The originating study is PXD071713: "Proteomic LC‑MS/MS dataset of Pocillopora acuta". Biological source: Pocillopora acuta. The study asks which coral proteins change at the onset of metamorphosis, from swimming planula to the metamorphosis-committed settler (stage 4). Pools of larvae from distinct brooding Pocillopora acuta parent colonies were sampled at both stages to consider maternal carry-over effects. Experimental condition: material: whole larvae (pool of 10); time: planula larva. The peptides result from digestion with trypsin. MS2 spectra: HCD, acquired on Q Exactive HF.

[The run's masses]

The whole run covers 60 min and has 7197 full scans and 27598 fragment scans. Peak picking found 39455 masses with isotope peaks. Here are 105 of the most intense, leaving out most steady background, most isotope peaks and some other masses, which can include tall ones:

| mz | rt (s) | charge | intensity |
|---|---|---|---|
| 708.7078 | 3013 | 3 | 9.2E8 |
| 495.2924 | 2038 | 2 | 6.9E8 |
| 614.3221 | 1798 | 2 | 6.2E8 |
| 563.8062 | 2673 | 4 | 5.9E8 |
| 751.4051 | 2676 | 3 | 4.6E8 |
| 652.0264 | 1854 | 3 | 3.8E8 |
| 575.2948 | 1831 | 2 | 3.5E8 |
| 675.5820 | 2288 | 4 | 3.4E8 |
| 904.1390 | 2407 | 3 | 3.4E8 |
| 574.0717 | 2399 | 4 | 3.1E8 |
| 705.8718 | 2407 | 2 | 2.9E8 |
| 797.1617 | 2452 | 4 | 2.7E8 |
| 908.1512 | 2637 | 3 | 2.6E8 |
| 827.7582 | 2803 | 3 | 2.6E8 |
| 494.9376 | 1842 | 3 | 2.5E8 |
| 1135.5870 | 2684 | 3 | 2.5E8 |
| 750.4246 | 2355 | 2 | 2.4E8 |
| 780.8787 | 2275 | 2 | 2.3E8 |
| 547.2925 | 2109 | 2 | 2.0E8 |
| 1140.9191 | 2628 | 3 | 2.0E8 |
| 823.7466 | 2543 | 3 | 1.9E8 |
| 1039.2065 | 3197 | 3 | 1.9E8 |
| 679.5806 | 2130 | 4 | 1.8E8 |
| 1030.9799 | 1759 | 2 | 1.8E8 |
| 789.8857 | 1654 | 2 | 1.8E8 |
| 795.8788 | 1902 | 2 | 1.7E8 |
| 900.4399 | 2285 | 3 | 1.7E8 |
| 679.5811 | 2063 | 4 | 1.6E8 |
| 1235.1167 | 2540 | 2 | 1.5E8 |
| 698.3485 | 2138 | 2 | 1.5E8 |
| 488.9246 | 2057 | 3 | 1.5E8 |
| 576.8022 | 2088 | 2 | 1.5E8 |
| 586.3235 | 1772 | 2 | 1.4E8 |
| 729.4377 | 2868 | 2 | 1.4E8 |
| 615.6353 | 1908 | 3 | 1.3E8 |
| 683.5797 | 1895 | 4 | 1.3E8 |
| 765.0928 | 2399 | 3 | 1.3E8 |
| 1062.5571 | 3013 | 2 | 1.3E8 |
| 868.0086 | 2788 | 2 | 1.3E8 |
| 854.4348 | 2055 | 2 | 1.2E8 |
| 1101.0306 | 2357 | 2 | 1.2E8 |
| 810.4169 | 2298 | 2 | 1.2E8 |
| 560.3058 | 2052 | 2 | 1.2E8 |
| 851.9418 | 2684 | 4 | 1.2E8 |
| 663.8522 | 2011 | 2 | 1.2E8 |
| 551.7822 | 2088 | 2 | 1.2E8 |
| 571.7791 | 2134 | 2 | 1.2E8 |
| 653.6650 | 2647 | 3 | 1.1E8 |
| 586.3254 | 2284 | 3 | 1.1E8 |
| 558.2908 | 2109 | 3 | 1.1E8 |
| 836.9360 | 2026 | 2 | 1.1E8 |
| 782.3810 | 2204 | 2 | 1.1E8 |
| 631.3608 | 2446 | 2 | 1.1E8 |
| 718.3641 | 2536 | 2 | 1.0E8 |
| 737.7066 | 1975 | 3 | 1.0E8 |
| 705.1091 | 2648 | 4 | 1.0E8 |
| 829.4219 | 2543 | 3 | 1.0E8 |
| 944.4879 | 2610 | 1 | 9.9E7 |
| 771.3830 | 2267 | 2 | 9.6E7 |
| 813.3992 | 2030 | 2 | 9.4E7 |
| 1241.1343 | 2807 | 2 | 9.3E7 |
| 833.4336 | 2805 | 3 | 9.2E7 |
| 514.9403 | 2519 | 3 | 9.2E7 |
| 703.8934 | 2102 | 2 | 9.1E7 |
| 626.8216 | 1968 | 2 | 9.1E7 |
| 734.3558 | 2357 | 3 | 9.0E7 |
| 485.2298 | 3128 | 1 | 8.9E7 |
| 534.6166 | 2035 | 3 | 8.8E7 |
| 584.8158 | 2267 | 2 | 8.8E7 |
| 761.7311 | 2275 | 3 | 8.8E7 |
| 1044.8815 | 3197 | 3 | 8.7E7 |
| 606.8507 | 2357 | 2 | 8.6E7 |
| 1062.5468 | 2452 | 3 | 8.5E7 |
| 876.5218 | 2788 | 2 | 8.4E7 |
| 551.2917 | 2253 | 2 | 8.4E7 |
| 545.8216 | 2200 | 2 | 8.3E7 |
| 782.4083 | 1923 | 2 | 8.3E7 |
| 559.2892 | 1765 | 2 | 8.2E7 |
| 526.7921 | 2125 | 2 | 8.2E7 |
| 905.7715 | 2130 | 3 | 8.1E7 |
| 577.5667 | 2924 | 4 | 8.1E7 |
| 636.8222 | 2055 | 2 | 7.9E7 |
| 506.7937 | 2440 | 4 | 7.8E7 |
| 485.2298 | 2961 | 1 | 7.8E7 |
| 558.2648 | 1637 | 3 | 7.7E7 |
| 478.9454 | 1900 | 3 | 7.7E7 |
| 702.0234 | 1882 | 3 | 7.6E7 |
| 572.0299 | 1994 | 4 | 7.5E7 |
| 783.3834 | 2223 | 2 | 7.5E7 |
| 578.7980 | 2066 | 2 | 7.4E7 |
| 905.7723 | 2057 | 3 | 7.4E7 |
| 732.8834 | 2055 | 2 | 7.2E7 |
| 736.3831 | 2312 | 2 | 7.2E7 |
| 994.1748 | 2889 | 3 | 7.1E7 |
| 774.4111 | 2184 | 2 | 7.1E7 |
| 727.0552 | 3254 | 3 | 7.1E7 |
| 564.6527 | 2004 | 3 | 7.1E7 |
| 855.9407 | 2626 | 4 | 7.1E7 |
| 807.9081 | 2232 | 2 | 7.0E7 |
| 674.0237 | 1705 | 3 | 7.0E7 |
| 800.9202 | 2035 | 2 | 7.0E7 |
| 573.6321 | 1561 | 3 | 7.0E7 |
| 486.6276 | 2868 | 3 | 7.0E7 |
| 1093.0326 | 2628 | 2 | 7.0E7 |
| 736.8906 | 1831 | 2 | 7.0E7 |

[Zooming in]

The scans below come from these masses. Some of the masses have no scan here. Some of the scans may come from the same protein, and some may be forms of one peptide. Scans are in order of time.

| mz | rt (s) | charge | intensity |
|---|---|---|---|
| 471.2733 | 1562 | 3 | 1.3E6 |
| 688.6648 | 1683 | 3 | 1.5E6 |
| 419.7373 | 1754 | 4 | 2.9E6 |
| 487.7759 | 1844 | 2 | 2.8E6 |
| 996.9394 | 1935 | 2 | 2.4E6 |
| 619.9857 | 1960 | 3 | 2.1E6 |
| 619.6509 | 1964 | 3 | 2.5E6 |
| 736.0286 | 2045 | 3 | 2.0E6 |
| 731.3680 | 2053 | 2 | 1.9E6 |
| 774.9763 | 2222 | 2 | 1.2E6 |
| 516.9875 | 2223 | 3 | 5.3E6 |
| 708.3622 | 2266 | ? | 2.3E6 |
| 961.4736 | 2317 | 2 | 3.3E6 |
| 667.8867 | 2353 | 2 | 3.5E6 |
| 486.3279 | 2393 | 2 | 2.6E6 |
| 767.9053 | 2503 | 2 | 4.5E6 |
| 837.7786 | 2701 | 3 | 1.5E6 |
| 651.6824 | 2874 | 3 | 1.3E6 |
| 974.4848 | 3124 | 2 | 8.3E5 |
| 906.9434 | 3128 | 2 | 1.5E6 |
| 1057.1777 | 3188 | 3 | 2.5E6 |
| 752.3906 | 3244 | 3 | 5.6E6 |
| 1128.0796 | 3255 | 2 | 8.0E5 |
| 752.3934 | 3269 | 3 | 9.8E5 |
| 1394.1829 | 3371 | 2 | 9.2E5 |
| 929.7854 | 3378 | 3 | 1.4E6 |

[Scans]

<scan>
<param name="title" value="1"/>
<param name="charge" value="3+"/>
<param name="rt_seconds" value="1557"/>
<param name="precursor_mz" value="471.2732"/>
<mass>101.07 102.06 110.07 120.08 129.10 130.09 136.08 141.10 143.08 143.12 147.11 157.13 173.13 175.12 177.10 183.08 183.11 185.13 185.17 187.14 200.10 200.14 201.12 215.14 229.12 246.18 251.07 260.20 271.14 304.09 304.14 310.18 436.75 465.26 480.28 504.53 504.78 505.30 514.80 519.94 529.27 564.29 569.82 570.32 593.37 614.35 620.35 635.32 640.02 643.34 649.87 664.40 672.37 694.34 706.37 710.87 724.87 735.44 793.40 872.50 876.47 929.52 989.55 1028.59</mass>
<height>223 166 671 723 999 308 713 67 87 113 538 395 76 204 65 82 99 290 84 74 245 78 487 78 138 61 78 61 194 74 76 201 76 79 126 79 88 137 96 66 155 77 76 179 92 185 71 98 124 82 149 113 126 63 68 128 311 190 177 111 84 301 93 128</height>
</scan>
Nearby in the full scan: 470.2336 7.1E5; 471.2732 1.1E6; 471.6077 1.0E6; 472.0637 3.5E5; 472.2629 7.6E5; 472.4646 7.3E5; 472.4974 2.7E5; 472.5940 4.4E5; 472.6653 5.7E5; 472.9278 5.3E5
Suggested sequence: IAAQVGHAAIGLYK (confidence 99%)
Ion assignments:
101.07,imm Q
110.07,imm H
129.10,y1-H2O
130.09,y1-NH3
136.08,imm Y
143.08,internal-AA
147.11,y1
157.13,a2
185.13,b2
200.10,internal-AQ
271.14,internal-AAQ
310.18,y2
436.75,y8^2
465.26,y9^2
480.28,y4
514.80,y10^2
570.32,y11-NH3^2
593.37,y5
614.35,y12^2
649.87,y13^2
664.40,y6
735.44,y7
872.50,y8
929.52,y9
989.55,b11
1028.59,y10

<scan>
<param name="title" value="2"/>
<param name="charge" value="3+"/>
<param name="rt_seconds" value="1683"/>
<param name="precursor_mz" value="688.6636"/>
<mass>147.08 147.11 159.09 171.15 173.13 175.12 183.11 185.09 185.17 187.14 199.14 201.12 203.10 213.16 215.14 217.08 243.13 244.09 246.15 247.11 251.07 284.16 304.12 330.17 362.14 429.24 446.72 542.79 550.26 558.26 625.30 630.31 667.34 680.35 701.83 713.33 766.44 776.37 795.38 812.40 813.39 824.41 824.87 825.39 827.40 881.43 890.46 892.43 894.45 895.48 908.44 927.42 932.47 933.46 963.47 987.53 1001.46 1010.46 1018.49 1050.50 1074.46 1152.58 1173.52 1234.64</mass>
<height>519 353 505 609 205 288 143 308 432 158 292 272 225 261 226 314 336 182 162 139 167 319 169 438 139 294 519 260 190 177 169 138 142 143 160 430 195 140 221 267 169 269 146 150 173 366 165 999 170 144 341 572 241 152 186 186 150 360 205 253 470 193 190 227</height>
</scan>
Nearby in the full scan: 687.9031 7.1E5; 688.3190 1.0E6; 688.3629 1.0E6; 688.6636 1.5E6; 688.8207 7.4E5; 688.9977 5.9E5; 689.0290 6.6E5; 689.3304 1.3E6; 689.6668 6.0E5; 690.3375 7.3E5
Suggested sequence: VLWQGSDDLSAPGPEHEAR (confidence 90%)
Ion assignments:
159.09,imm W
175.12,y1
185.17,a2
213.16,b2
446.72,y8^2
795.38,y7
824.87,y16-NH3^2
892.43,y8
963.47,y9
1050.50,y10

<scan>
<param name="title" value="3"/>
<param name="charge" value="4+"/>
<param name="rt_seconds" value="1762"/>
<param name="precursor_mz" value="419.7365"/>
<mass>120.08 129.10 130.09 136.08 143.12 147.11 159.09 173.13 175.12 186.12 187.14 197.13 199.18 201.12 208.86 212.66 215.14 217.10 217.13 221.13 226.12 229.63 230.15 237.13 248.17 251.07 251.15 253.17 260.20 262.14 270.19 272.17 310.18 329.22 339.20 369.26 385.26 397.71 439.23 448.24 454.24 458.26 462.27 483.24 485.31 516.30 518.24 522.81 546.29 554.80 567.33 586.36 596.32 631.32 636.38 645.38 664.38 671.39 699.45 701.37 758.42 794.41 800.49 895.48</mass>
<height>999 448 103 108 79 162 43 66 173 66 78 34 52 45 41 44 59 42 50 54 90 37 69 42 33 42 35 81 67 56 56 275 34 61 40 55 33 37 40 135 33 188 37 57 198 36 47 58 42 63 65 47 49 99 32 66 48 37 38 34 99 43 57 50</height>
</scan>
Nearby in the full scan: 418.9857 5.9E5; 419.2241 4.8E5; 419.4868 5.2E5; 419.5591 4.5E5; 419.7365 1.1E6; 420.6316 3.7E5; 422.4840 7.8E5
Suggested sequence: unidentified

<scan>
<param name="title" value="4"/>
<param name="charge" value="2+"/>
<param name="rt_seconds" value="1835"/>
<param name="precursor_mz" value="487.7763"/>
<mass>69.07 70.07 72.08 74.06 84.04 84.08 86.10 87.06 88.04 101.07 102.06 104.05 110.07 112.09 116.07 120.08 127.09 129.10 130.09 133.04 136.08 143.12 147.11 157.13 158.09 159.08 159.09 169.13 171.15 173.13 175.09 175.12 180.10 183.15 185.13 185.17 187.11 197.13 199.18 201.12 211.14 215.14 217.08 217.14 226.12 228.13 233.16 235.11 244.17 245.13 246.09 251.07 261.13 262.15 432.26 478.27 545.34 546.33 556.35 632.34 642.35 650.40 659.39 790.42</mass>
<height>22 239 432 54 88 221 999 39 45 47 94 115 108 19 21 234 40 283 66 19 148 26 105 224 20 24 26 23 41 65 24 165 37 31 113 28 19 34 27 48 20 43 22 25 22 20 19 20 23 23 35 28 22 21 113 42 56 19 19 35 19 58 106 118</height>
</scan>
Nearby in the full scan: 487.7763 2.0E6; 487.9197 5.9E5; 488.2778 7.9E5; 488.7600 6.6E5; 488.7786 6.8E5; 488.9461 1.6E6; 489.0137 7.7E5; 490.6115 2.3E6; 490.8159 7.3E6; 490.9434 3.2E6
Suggested sequence: ALMNLGISR (confidence 99%)
Ion assignments:
86.10,imm L/I
87.06,imm N
104.05,imm M
112.09,imm R-NH3
157.13,a2
158.09,y1-NH3
175.12,y1
185.13,b2
262.15,y2
432.26,y4
545.34,y5
642.35,y6-NH3
659.39,y6
790.42,y7

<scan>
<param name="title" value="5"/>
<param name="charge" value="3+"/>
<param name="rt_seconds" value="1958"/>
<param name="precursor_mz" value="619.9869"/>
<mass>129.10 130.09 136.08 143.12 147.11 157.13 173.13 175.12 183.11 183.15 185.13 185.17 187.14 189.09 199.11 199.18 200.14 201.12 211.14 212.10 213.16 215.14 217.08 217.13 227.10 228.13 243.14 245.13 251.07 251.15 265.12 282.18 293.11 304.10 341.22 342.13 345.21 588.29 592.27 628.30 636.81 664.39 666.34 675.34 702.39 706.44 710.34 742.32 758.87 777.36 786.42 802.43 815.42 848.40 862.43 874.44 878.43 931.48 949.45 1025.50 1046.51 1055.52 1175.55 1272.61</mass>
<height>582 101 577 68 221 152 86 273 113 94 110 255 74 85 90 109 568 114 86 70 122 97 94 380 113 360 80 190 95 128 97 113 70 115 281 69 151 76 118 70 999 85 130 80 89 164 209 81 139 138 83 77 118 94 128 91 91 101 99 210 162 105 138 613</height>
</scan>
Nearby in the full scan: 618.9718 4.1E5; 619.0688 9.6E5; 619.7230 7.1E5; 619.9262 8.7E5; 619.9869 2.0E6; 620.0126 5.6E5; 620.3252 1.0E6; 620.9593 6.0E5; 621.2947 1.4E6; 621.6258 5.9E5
Suggested sequence: NLLPFPEDEEEQKIR picked at isotope +1 (confidence 99%)
Ion assignments:
175.12,y1
183.15,internal-LP-CO
199.11,internal-PE-CO
200.14,a2
211.14,internal-LP
217.13,internal-PF-CO
227.10,internal-PE
228.13,b2
245.13,internal-PF
341.22,b3
342.13,internal-PED
628.30,y10-NH3^2
636.81,y10^2
664.39,b6-H2O
710.34,y11^2
758.87,y12^2
802.43,y6
931.48,y7
1046.51,y8
1175.55,y9
1272.61,y10

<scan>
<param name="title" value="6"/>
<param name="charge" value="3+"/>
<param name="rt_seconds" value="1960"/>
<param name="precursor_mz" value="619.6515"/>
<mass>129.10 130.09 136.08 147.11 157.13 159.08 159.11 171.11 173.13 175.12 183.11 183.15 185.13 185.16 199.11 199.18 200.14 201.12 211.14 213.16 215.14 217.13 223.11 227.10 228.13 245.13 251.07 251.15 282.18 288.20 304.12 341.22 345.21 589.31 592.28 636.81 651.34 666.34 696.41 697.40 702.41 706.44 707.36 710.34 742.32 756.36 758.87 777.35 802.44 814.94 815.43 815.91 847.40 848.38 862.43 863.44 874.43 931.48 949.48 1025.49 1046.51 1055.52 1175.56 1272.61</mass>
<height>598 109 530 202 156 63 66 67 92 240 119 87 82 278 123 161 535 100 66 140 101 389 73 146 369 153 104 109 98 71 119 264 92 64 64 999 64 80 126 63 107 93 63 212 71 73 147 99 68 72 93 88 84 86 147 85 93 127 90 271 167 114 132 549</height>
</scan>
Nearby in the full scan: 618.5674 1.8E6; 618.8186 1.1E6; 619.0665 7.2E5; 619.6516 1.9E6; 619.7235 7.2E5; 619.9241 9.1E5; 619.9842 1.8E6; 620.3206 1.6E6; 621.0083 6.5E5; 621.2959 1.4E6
Suggested sequence: NLLPFPEDEEEQKIR (confidence 99%)
Ion assignments:
175.12,y1
200.14,a2
228.13,b2
288.20,y2
341.22,b3
636.81,y10^2
710.34,y11^2
758.87,y12^2
802.44,y6
863.44,y14-NH3^2
931.48,y7
1046.51,y8
1175.56,y9
1272.61,y10

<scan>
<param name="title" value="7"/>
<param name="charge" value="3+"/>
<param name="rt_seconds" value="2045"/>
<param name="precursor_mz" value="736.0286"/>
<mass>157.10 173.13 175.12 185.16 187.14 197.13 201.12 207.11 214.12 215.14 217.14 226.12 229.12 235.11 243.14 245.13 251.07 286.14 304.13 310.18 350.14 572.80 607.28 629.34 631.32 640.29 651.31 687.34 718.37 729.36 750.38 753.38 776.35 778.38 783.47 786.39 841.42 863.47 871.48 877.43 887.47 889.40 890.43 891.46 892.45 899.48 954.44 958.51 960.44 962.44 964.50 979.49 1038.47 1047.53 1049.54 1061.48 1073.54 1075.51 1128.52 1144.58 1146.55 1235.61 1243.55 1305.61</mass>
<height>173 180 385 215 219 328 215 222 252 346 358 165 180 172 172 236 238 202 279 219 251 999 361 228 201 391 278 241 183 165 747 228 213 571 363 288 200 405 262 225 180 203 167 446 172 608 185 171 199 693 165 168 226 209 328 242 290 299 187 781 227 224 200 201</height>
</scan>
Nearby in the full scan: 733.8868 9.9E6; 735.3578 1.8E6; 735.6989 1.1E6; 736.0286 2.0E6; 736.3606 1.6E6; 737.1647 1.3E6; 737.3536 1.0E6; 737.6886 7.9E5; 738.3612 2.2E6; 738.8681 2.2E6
Suggested sequence: QRGEFPALPFTASDSGSPSPR picked at isotope +2 (confidence 90%)
Ion assignments:
175.12,y1
687.34,y7
729.36,p-H2O^3
750.38,b14-H2O^2
786.39,b7
871.48,a8
889.40,y9
899.48,b8
960.44,y10
979.49,b9-NH3
1061.48,y11
1305.61,y13

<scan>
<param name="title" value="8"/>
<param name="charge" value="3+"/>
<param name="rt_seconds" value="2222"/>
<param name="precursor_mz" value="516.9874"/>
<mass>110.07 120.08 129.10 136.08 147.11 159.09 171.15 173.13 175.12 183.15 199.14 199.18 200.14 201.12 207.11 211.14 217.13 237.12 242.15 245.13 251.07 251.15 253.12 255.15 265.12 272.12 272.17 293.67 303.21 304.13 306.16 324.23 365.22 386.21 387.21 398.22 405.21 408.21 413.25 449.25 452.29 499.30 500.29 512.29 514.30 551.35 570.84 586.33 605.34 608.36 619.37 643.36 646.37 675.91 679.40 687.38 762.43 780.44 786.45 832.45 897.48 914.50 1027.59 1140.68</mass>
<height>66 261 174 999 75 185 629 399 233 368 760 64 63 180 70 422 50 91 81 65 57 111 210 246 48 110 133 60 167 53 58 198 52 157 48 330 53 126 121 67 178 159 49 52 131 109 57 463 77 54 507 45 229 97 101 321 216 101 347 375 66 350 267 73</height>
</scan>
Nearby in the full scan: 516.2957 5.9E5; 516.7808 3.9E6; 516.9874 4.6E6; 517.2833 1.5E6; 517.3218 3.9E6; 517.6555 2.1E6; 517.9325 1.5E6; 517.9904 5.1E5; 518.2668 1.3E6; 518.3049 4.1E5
Suggested sequence: VVIPLLQVTPGEKR (confidence 99%)
Ion assignments:
171.15,a2
175.12,y1
199.14,b2
200.14,b2 iso1
293.67,y5^2
303.21,y2
324.23,internal-IPL
413.25,y11^3
452.29,internal-PLLQ
514.30,y9^2
551.35,internal-PLLQV
570.84,y10^2
586.33,y5
619.37,y11^2
675.91,y12^2
687.38,y6
786.45,y7
897.48,y8-NH3
914.50,y8
1027.59,y9
1140.68,y10

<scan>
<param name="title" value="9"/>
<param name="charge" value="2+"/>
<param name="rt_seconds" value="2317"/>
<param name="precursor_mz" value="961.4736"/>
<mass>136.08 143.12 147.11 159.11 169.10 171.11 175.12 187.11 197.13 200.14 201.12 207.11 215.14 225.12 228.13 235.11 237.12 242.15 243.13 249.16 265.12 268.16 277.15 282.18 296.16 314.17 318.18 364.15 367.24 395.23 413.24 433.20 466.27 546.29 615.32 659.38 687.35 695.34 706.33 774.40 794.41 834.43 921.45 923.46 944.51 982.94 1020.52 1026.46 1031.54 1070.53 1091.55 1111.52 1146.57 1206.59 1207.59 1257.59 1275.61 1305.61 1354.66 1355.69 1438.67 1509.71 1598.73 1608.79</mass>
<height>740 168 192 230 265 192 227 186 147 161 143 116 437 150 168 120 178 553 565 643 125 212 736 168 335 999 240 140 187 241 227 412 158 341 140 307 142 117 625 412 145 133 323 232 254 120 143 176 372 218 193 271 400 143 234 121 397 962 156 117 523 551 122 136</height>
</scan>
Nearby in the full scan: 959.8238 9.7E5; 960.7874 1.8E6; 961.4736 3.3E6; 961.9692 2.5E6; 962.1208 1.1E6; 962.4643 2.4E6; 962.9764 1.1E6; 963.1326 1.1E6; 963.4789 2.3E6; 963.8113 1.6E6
Suggested sequence: GEFPALPFTASDSGSPSPR picked at isotope +2 (confidence 35%)
Ion assignments:
175.12,y1
615.32,b6
687.35,y7
1031.54,b10
1305.61,y13

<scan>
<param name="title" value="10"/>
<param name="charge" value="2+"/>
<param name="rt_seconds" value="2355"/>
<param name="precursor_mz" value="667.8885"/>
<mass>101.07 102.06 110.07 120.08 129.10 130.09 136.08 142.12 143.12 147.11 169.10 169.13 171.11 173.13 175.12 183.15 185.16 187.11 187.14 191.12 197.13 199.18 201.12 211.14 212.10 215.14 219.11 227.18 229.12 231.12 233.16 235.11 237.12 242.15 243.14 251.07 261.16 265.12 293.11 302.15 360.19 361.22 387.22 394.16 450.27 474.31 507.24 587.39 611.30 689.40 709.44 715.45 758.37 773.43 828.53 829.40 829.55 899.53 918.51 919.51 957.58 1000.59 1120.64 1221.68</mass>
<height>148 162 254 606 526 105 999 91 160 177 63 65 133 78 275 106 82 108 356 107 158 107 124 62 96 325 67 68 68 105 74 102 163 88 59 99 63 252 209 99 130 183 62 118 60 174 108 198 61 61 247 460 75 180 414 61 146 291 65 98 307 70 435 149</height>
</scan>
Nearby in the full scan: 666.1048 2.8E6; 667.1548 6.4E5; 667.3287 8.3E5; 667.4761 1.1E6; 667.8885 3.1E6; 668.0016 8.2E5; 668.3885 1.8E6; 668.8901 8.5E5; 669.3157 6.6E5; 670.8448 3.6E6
Suggested sequence: ITYEIQLLSVR (confidence 99%)
Ion assignments:
101.07,imm Q
102.06,imm E
136.08,imm Y
169.10,internal-SV-H2O
173.13,internal-LS-CO
175.12,y1
187.11,internal-SV
187.14,a2
197.13,b2-H2O
199.18,internal-LL-CO
201.12,internal-LS
215.14,b2
227.18,internal-LL
237.12,internal-TY-CO
242.15,internal-IQ
243.14,internal-EI
265.12,internal-TY
293.11,internal-YE
360.19,b3-H2O
361.22,y3
394.16,internal-TYE
474.31,y4
507.24,b4
587.39,y5
715.45,y6
828.53,y7
957.58,y8
1120.64,y9
1221.68,y10

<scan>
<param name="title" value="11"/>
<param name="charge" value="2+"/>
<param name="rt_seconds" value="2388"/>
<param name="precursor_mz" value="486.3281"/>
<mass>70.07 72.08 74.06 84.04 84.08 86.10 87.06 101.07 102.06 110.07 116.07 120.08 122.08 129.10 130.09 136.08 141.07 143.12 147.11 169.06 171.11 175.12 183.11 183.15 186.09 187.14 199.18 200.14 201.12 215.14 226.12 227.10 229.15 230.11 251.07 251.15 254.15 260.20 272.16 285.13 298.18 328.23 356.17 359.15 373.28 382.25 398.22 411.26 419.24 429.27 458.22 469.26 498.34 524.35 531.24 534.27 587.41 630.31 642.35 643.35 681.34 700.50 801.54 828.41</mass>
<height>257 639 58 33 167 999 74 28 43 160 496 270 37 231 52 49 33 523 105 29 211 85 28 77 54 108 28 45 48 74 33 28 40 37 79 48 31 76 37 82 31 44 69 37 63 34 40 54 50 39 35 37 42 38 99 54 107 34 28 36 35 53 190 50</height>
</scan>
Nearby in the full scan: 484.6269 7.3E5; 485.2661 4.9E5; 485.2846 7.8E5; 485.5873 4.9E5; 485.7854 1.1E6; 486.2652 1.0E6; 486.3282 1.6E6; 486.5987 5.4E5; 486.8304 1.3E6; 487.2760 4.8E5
Suggested sequence: AVTLTILLK (confidence 99%)
Ion assignments:
72.08,imm V
74.06,imm T
84.08,imm K-NH3
86.10,imm L/I
129.10,y1-H2O
130.09,y1-NH3
143.12,a2
147.11,y1
171.11,b2
183.11,internal-VT-H2O
187.14,internal-TL-CO
201.12,internal-VT
215.14,internal-TL
254.15,b3-H2O
260.20,y2
272.16,b3
328.23,internal-LTI
373.28,y3
429.27,internal-TLTI
587.41,y5
700.50,y6
801.54,y7

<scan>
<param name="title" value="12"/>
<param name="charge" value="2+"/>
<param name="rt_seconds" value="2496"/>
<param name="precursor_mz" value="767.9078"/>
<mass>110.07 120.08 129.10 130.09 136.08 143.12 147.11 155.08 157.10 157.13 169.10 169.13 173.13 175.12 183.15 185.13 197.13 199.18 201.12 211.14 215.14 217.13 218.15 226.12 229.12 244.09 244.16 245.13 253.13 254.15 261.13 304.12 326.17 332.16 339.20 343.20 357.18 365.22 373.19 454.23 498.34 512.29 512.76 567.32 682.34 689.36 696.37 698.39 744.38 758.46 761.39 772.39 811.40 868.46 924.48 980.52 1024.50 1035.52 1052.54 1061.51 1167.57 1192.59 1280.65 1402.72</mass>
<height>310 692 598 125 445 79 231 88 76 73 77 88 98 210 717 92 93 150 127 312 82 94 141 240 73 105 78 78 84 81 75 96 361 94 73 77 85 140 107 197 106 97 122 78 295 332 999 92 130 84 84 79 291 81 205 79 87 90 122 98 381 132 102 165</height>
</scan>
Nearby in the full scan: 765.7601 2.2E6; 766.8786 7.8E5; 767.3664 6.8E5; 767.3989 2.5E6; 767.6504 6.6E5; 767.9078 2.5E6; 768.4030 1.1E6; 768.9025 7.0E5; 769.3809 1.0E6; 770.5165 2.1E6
Suggested sequence: GVPLDQLDPSFFAK picked at isotope +1 (confidence 99%)
Ion assignments:
120.08,imm F
129.10,a2
130.09,y1-NH3
147.11,y1
157.10,b2
169.13,internal-VP-CO
183.15,internal-PL-CO
197.13,internal-VP
201.12,y2-NH3
211.14,internal-PL
218.15,y2
229.12,internal-LD
244.09,internal-DQ
254.15,b3
326.17,internal-PLD
332.16,internal-PSF
357.18,internal-LDQ
365.22,y3
454.23,y8-NH3^2
512.29,y4
567.32,internal-PLDQL
682.34,internal-PLDQLD
689.36,y12^2
696.37,y6
811.40,y7
924.48,y8
1035.52,y9-NH3
1052.54,y9
1167.57,y10
1280.65,y11

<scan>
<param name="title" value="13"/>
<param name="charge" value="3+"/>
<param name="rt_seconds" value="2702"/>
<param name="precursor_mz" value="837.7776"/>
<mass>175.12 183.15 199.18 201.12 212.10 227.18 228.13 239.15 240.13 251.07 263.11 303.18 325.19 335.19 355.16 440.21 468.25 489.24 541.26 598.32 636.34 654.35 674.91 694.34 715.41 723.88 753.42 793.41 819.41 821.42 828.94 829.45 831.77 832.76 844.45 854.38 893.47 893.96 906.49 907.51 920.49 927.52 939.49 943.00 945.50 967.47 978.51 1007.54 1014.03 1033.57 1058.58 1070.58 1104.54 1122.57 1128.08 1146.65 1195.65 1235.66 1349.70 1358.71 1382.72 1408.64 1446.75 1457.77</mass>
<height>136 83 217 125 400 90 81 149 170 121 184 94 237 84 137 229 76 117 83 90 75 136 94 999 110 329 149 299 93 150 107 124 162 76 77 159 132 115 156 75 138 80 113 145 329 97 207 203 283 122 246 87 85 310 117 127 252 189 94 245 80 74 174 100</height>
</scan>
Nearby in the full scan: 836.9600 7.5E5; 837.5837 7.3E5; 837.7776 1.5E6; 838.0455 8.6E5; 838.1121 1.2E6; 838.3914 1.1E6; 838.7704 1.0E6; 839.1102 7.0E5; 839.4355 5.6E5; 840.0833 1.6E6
Suggested sequence: QKDIAAVEAQVYHLTELLGEQR (confidence 99%)
Ion assignments:
175.12,y1
239.15,b2-H2O
240.13,b2-NH3
303.18,y2
355.16,b3-NH3
468.25,b4-NH3
489.24,y4
598.32,y10^2
715.41,y6
793.41,y13^2
828.94,y14^2
829.45,y14^2 iso1
831.77,p-H2O^3
844.45,y7
893.47,y15^2
943.00,y16^2
945.50,y8
978.51,y17^2
1014.03,y18^2
1058.58,y9
1070.58,y19^2
1128.08,y20^2
1195.65,y10
1358.71,y11
1457.77,y12

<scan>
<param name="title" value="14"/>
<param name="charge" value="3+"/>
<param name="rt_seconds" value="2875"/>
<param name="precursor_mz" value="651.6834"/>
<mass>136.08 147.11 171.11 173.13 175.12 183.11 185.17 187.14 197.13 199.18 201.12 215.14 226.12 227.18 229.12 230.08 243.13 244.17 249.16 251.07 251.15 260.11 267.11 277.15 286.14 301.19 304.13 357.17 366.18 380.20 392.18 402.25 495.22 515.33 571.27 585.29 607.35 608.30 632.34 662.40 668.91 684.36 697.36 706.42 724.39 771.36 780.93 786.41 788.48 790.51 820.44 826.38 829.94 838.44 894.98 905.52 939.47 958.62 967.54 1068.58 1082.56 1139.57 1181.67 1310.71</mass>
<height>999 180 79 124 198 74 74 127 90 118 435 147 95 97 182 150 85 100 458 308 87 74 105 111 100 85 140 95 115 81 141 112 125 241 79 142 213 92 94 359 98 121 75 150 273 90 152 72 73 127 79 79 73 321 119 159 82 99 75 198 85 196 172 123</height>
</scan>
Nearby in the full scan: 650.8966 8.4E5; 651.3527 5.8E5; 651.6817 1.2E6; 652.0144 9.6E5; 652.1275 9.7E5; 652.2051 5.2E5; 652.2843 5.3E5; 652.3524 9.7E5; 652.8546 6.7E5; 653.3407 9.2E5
Suggested sequence: YLDLHELYDKFLNLR picked at isotope +1 (confidence 99%)
Ion assignments:
136.08,imm Y
175.12,y1
201.12,internal-LD-CO
215.14,internal-EL-CO
229.12,internal-LD
243.13,internal-EL
249.16,a2
251.15,internal-LH
267.11,internal-HE
277.15,b2
366.18,internal-DLH
380.20,internal-LHE
392.18,b3
402.25,y3
495.22,internal-DLHE
515.33,y4
662.40,y5
724.39,y11^2
771.36,b6
780.93,y12^2
829.94,y13-NH3^2
838.44,y13^2
894.98,y14^2
905.52,y7
1068.58,y8
1181.67,y9
1310.71,y10

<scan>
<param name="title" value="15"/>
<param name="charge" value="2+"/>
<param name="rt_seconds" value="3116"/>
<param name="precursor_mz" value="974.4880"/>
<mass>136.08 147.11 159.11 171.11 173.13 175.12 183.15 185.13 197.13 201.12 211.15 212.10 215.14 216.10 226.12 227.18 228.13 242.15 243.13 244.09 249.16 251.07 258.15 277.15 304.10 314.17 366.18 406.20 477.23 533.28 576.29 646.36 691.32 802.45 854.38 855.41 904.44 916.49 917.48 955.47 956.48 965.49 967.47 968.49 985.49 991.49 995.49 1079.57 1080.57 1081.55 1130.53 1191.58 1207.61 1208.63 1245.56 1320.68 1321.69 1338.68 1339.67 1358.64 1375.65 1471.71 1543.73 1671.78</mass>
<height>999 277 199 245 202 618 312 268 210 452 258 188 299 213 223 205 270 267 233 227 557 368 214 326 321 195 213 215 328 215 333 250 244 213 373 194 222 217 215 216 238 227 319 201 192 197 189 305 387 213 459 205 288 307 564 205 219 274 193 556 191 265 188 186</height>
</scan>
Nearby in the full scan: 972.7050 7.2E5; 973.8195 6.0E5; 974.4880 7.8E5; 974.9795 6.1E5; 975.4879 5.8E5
Suggested sequence: YIEALLDYLYDYTHR (confidence 90%)
Ion assignments:
136.08,imm Y
175.12,y1
249.16,a2
277.15,b2
314.17,internal-IEA
406.20,b3
477.23,b4
576.29,y4
691.32,y5
854.38,y6
965.49,p-H2O^2
967.47,y7
1130.53,y8
1245.56,y9
1358.64,y10
1471.71,y11
1671.78,y13

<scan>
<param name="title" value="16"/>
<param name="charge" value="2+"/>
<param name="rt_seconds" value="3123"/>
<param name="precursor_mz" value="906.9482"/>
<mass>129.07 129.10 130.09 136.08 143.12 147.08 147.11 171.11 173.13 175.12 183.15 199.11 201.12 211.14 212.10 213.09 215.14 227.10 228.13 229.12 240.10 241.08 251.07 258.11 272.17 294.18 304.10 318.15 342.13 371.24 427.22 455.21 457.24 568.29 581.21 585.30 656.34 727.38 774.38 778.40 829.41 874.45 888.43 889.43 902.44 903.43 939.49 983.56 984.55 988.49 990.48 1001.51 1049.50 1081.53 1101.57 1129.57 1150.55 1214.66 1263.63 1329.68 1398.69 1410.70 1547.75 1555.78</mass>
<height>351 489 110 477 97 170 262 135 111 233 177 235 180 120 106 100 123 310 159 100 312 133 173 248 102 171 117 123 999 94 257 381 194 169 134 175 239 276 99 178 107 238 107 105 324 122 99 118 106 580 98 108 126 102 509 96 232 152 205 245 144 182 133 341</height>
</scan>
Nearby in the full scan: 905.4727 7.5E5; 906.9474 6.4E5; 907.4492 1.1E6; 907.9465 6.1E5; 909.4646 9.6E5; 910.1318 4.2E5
Suggested sequence: EQPEDIINFAAQYFK (confidence 99%)
Ion assignments:
129.10,y1-H2O
130.09,y1-NH3
136.08,imm Y
147.11,y1
240.10,b2-H2O
241.08,b2-NH3
258.11,b2
294.18,y2
342.13,internal-PED
455.21,internal-PEDI
457.24,y3
581.21,b5-H2O
585.30,y4
656.34,y5
727.38,y6
778.40,y13^2
874.45,y7
988.49,y8
1101.57,y9
1214.66,y10
1329.68,y11
1555.78,y13

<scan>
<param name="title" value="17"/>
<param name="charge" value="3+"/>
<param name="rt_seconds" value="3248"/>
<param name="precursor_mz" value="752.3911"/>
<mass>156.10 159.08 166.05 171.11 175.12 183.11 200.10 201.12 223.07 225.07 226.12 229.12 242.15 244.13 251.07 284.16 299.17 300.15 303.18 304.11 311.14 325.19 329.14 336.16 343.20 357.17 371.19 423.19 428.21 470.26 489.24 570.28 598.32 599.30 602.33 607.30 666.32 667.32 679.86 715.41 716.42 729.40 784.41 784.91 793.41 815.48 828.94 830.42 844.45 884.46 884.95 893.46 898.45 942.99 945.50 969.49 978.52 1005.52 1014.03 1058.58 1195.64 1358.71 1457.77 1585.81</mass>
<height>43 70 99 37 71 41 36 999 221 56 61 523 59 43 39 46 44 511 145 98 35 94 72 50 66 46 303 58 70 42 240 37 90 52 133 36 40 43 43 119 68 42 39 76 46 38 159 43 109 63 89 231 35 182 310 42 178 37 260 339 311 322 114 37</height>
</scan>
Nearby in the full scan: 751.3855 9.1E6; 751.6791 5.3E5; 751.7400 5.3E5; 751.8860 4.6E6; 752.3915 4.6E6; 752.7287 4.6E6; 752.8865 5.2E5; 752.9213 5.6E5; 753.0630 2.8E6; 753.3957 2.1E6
Compared with scan 13, this peptide measures about 256.16 Da lighter. Recurring here: that scan's y11, y12, y13^2, y14^2, y15^2, y16^2, y17^2 and y18^2.
Suggested sequence: DIAAVEAQVYHLTELLGEQR (confidence 99%)
Ion assignments:
171.11,internal-AV
175.12,y1
200.10,internal-AQ
201.12,a2
229.12,b2
242.15,internal-AAV
299.17,internal-AQV
300.15,b3
303.18,y2
311.14,internal-EAQ-H2O
329.14,internal-EAQ
343.20,a4
371.19,b4
470.26,b5
489.24,y4
598.32,y10^2
599.30,b6
602.33,y5
679.86,y11^2
715.41,y6
784.41,y13-H2O^2
784.91,y13-NH3^2
793.41,y13^2
828.94,y14^2
844.45,y7
884.46,y15-H2O^2
884.95,y15-H2O^2 iso1
893.46,y15^2
942.99,y16^2
945.50,y8
978.52,y17^2
1005.52,y18-NH3^2
1014.03,y18^2
1058.58,y9
1195.64,y10
1358.71,y11
1457.77,y12

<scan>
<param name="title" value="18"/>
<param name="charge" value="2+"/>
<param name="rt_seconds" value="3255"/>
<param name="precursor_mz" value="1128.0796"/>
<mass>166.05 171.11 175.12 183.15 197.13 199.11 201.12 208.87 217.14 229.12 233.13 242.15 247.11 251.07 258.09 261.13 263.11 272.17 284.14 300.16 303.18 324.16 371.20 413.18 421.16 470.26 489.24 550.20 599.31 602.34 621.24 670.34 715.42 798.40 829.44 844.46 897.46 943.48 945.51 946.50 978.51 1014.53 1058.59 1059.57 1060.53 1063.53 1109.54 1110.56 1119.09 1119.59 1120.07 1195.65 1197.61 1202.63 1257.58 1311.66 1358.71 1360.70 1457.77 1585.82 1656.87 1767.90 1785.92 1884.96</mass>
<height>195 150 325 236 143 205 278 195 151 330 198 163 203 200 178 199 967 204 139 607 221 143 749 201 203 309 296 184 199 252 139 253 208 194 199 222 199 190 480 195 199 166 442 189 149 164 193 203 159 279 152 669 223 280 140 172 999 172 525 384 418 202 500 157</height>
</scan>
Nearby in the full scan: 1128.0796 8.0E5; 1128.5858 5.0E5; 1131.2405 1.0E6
Same neutral mass as scan 17, in a different charge state and at about the same time. The peaks in common include scan 17's y6, y7, y8, y9, y10, y11, y12 and y17^2.
Suggested sequence: DIAAVEAQVYHLTELLGEQR (confidence 90%)
Ion assignments:
171.11,internal-AV
175.12,y1
201.12,a2
229.12,b2
242.15,internal-AAV
300.16,b3
303.18,y2
371.20,b4
470.26,b5
489.24,y4
599.31,b6
670.34,b7
715.42,y6
798.40,b8
844.46,y7
897.46,b9
945.51,y8
978.51,y17^2
1058.59,y9
1060.53,b10
1119.09,p-H2O^2
1119.59,p-NH3^2
1195.65,y10
1197.61,b11
1358.71,y11
1457.77,y12
1585.82,y13
1656.87,y14
1767.90,y15-H2O
1785.92,y15
1884.96,y16

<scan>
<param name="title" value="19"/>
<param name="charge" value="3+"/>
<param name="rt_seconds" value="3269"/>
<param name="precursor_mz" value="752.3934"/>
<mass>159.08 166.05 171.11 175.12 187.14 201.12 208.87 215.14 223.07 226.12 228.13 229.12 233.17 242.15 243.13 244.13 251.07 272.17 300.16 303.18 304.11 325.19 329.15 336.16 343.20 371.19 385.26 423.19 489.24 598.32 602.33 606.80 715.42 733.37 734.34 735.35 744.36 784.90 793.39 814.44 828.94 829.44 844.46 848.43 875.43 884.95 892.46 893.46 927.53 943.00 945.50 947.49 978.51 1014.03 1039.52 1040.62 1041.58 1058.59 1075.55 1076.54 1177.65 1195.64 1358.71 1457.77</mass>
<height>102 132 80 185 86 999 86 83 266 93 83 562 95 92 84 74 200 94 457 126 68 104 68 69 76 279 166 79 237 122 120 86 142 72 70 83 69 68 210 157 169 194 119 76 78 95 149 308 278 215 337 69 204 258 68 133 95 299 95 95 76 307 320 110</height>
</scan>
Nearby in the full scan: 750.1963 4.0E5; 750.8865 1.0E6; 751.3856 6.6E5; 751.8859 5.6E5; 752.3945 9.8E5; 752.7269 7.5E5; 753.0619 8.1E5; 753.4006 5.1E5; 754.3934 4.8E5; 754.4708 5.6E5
Same precursor as scan 17 and at about the same time. Recurring here: that scan's y10^2, y11, y12, y14^2, y15^2, y16^2, y17^2 and y18^2.
Suggested sequence: DIAAVEAQVYHLTELLGEQR (confidence 99%)
Ion assignments:
171.11,internal-AV
175.12,y1
187.14,internal-LT-CO
201.12,a2
215.14,internal-LT
228.13,internal-QV
229.12,b2
242.15,internal-AAV
243.13,internal-EL
300.16,b3
303.18,y2
329.15,internal-EAQ
343.20,a4
371.19,b4
489.24,y4
598.32,y10^2
602.33,y5
715.42,y6
784.90,y13-NH3^2
828.94,y14^2
829.44,y14^2 iso1
844.46,y7
884.95,y15-NH3^2
893.46,y15^2
943.00,y16^2
945.50,y8
978.51,y17^2
1014.03,y18^2
1058.59,y9
1195.64,y10
1358.71,y11
1457.77,y12

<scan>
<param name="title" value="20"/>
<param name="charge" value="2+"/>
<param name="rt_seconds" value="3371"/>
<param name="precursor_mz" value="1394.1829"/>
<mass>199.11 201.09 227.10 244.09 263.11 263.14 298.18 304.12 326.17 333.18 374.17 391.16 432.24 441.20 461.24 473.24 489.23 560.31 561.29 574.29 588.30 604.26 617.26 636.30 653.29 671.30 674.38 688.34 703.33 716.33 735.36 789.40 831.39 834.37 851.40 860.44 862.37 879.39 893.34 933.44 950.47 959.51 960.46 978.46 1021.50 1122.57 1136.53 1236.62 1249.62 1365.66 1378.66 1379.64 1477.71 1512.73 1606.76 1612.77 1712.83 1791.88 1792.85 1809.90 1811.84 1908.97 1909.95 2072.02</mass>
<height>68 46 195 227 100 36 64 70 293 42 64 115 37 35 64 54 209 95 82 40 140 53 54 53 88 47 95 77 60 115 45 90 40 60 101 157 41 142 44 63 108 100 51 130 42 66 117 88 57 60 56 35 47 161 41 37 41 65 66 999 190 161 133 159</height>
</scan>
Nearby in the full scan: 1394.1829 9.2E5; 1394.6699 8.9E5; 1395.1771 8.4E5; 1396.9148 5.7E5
Suggested sequence: DQFPEVYVPTVFENYVADIEVEGK (confidence 90%)
Ion assignments:
199.11,internal-PT
227.10,internal-PE
244.09,b2
263.14,internal-VY
298.18,internal-VPT
326.17,internal-PEV
333.18,y3
374.17,internal-FPE
391.16,b3
432.24,y4
461.24,internal-YVPT
473.24,internal-FPEV
489.23,internal-PEVY
561.29,y5
574.29,internal-PTVFE
588.30,internal-PEVYV
617.26,b5
674.38,y6
688.34,a6
716.33,b6
789.40,y7
851.40,a7
860.44,y8
862.37,b7-NH3
879.39,b7
950.47,a8
959.51,y9
960.46,b8-H2O
978.46,b8
1122.57,y10
1236.62,y11
1365.66,y12
1512.73,y13
1712.83,y15
1791.88,y16-H2O
1792.85,y16-NH3
1809.90,y16
1811.84,b15-NH3
1908.97,y17
2072.02,y18

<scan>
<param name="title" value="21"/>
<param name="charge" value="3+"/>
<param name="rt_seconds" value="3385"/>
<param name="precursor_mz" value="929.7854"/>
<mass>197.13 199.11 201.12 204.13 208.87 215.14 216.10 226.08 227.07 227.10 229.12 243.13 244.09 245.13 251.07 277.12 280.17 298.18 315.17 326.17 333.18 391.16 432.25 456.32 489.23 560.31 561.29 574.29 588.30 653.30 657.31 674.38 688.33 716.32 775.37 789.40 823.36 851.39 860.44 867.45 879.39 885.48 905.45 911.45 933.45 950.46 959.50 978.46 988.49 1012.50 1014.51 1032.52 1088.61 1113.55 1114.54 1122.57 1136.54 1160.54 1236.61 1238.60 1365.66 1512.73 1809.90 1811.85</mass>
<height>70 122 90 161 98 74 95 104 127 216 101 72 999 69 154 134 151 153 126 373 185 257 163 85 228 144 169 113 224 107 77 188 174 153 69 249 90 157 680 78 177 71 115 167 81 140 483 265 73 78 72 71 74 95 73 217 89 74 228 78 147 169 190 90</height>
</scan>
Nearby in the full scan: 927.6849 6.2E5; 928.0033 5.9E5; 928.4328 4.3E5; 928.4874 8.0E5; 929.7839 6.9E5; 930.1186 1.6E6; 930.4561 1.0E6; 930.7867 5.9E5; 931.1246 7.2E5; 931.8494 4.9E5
Same neutral mass as scan 20, at another charge and at about the same time. Shared peaks include scan 20's y7, y8, y9, y10, y11, y12, y13 and y16.
Suggested sequence: DQFPEVYVPTVFENYVADIEVEGK (confidence 99%)
Ion assignments:
197.13,internal-VP
199.11,internal-PT
201.12,internal-TV
204.13,y2
215.14,internal-IE-CO
216.10,a2
226.08,b2-H2O
227.07,b2-NH3
227.10,internal-PE
229.12,internal-EV
243.13,internal-IE
244.09,b2
245.13,internal-FP
277.12,internal-FE
280.17,internal-VPT-H2O
298.18,internal-VPT
315.17,y3-H2O
326.17,internal-PEV
333.18,y3
391.16,b3
432.25,y4
489.23,internal-PEVY
561.29,y5
574.29,internal-PTVFE
588.30,internal-PEVYV
674.38,y6
688.33,a6
716.32,b6
789.40,y7
851.39,a7
860.44,y8
879.39,b7
905.45,y16^2
950.46,a8
959.50,y9
978.46,b8
1122.57,y10
1236.61,y11
1365.66,y12
1512.73,y13
1809.90,y16

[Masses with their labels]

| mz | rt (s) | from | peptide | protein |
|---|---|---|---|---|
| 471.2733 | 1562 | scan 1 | IAAQVGHAAIGLYK | peptidyl-tRNA hydrolase (A0A3M6U0G4) |
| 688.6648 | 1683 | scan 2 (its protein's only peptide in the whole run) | VLWQGSDDLSAPGPEHEAR | Phosphodiesterase delta-like protein (A0AAU9X405) (rests on one peptide) |
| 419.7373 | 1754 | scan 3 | unknown | - |
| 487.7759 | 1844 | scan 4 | ALMNLGISR | peptidyl-tRNA hydrolase (A0A3M6U0G4) |
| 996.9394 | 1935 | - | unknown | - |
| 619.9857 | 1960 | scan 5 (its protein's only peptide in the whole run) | NLLPFPEDEEEQKIR picked at isotope +1 | Aryl hydrocarbon receptor (A0A3M6TLK0) (rests on one peptide) |
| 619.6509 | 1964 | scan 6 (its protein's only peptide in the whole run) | NLLPFPEDEEEQKIR | Aryl hydrocarbon receptor (A0A3M6TLK0) (rests on one peptide) |
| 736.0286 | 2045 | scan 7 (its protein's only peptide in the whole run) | QRGEFPALPFTASDSGSPSPR picked at isotope +2 | Aryl hydrocarbon receptor (A0A3M6TLK0) (rests on one peptide) |
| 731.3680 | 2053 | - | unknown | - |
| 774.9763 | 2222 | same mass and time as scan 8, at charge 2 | VVIPLLQVTPGEKR | C2 domain-containing protein (A0A3M6UR25) |
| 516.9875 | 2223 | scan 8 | VVIPLLQVTPGEKR | C2 domain-containing protein (A0A3M6UR25) |
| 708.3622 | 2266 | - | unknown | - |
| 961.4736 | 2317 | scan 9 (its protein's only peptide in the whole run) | GEFPALPFTASDSGSPSPR picked at isotope +2 (only a guess) | Aryl hydrocarbon receptor (A0A3M6TLK0), if the peptide is right (rests on one peptide) |
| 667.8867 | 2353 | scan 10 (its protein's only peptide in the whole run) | ITYEIQLLSVR | peptidylprolyl isomerase (A0A3M6UPB8) (rests on one peptide) |
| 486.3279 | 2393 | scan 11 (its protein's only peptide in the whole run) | AVTLTILLK | Ubiquitin-like domain-containing protein (A0A3M6U4B5) (rests on one peptide) |
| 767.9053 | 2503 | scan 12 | GVPLDQLDPSFFAK picked at isotope +1 | Matrin-type domain-containing protein (A0AAU9WNS0) |
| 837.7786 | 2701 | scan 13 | QKDIAAVEAQVYHLTELLGEQR | Matrin-type domain-containing protein (A0AAU9WNS0) |
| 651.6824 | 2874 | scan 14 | YLDLHELYDKFLNLR picked at isotope +1 | Matrin-type domain-containing protein (A0AAU9WNS0) |
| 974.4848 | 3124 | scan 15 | YIEALLDYLYDYTHR | Matrin-type domain-containing protein (A0AAU9WNS0) |
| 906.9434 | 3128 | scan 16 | EQPEDIINFAAQYFK | RIIa domain-containing protein (A0AAU9XHV9) |
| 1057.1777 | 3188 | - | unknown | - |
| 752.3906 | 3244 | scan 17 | DIAAVEAQVYHLTELLGEQR | Matrin-type domain-containing protein (A0AAU9WNS0) |
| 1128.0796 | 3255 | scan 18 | DIAAVEAQVYHLTELLGEQR | Matrin-type domain-containing protein (A0AAU9WNS0) |
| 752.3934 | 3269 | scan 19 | DIAAVEAQVYHLTELLGEQR | Matrin-type domain-containing protein (A0AAU9WNS0) |
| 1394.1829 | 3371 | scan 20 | DQFPEVYVPTVFENYVADIEVEGK | Uncharacterized protein (A0AAU9WH96) |
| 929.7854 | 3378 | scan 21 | DQFPEVYVPTVFENYVADIEVEGK | Uncharacterized protein (A0AAU9WH96) |

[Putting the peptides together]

- Scans 1 and 4: 2 peptides of peptidyl-tRNA hydrolase (pdam_00016203, A0A3M6U0G4, Pocillopora damicornis). These scans cover residues 46-54 and 133-146 of its 232 residues.
- Scans 5, 6 and 7: 2 peptides of Aryl hydrocarbon receptor (pdam_00011606, A0A3M6TLK0, Pocillopora damicornis). These scans cover residues 153-167 and 369-389 of its 872 residues. Scan 9 may belong here too.
- Scans 12, 13, 14, 15, 17, 18 and 19: 5 peptides of Matrin-type domain-containing protein (PMEA_00009168, A0AAU9WNS0, Pocillopora meandrina). These scans cover residues 139-153, 185-199, 290-303 and 316-337 of its 500 residues.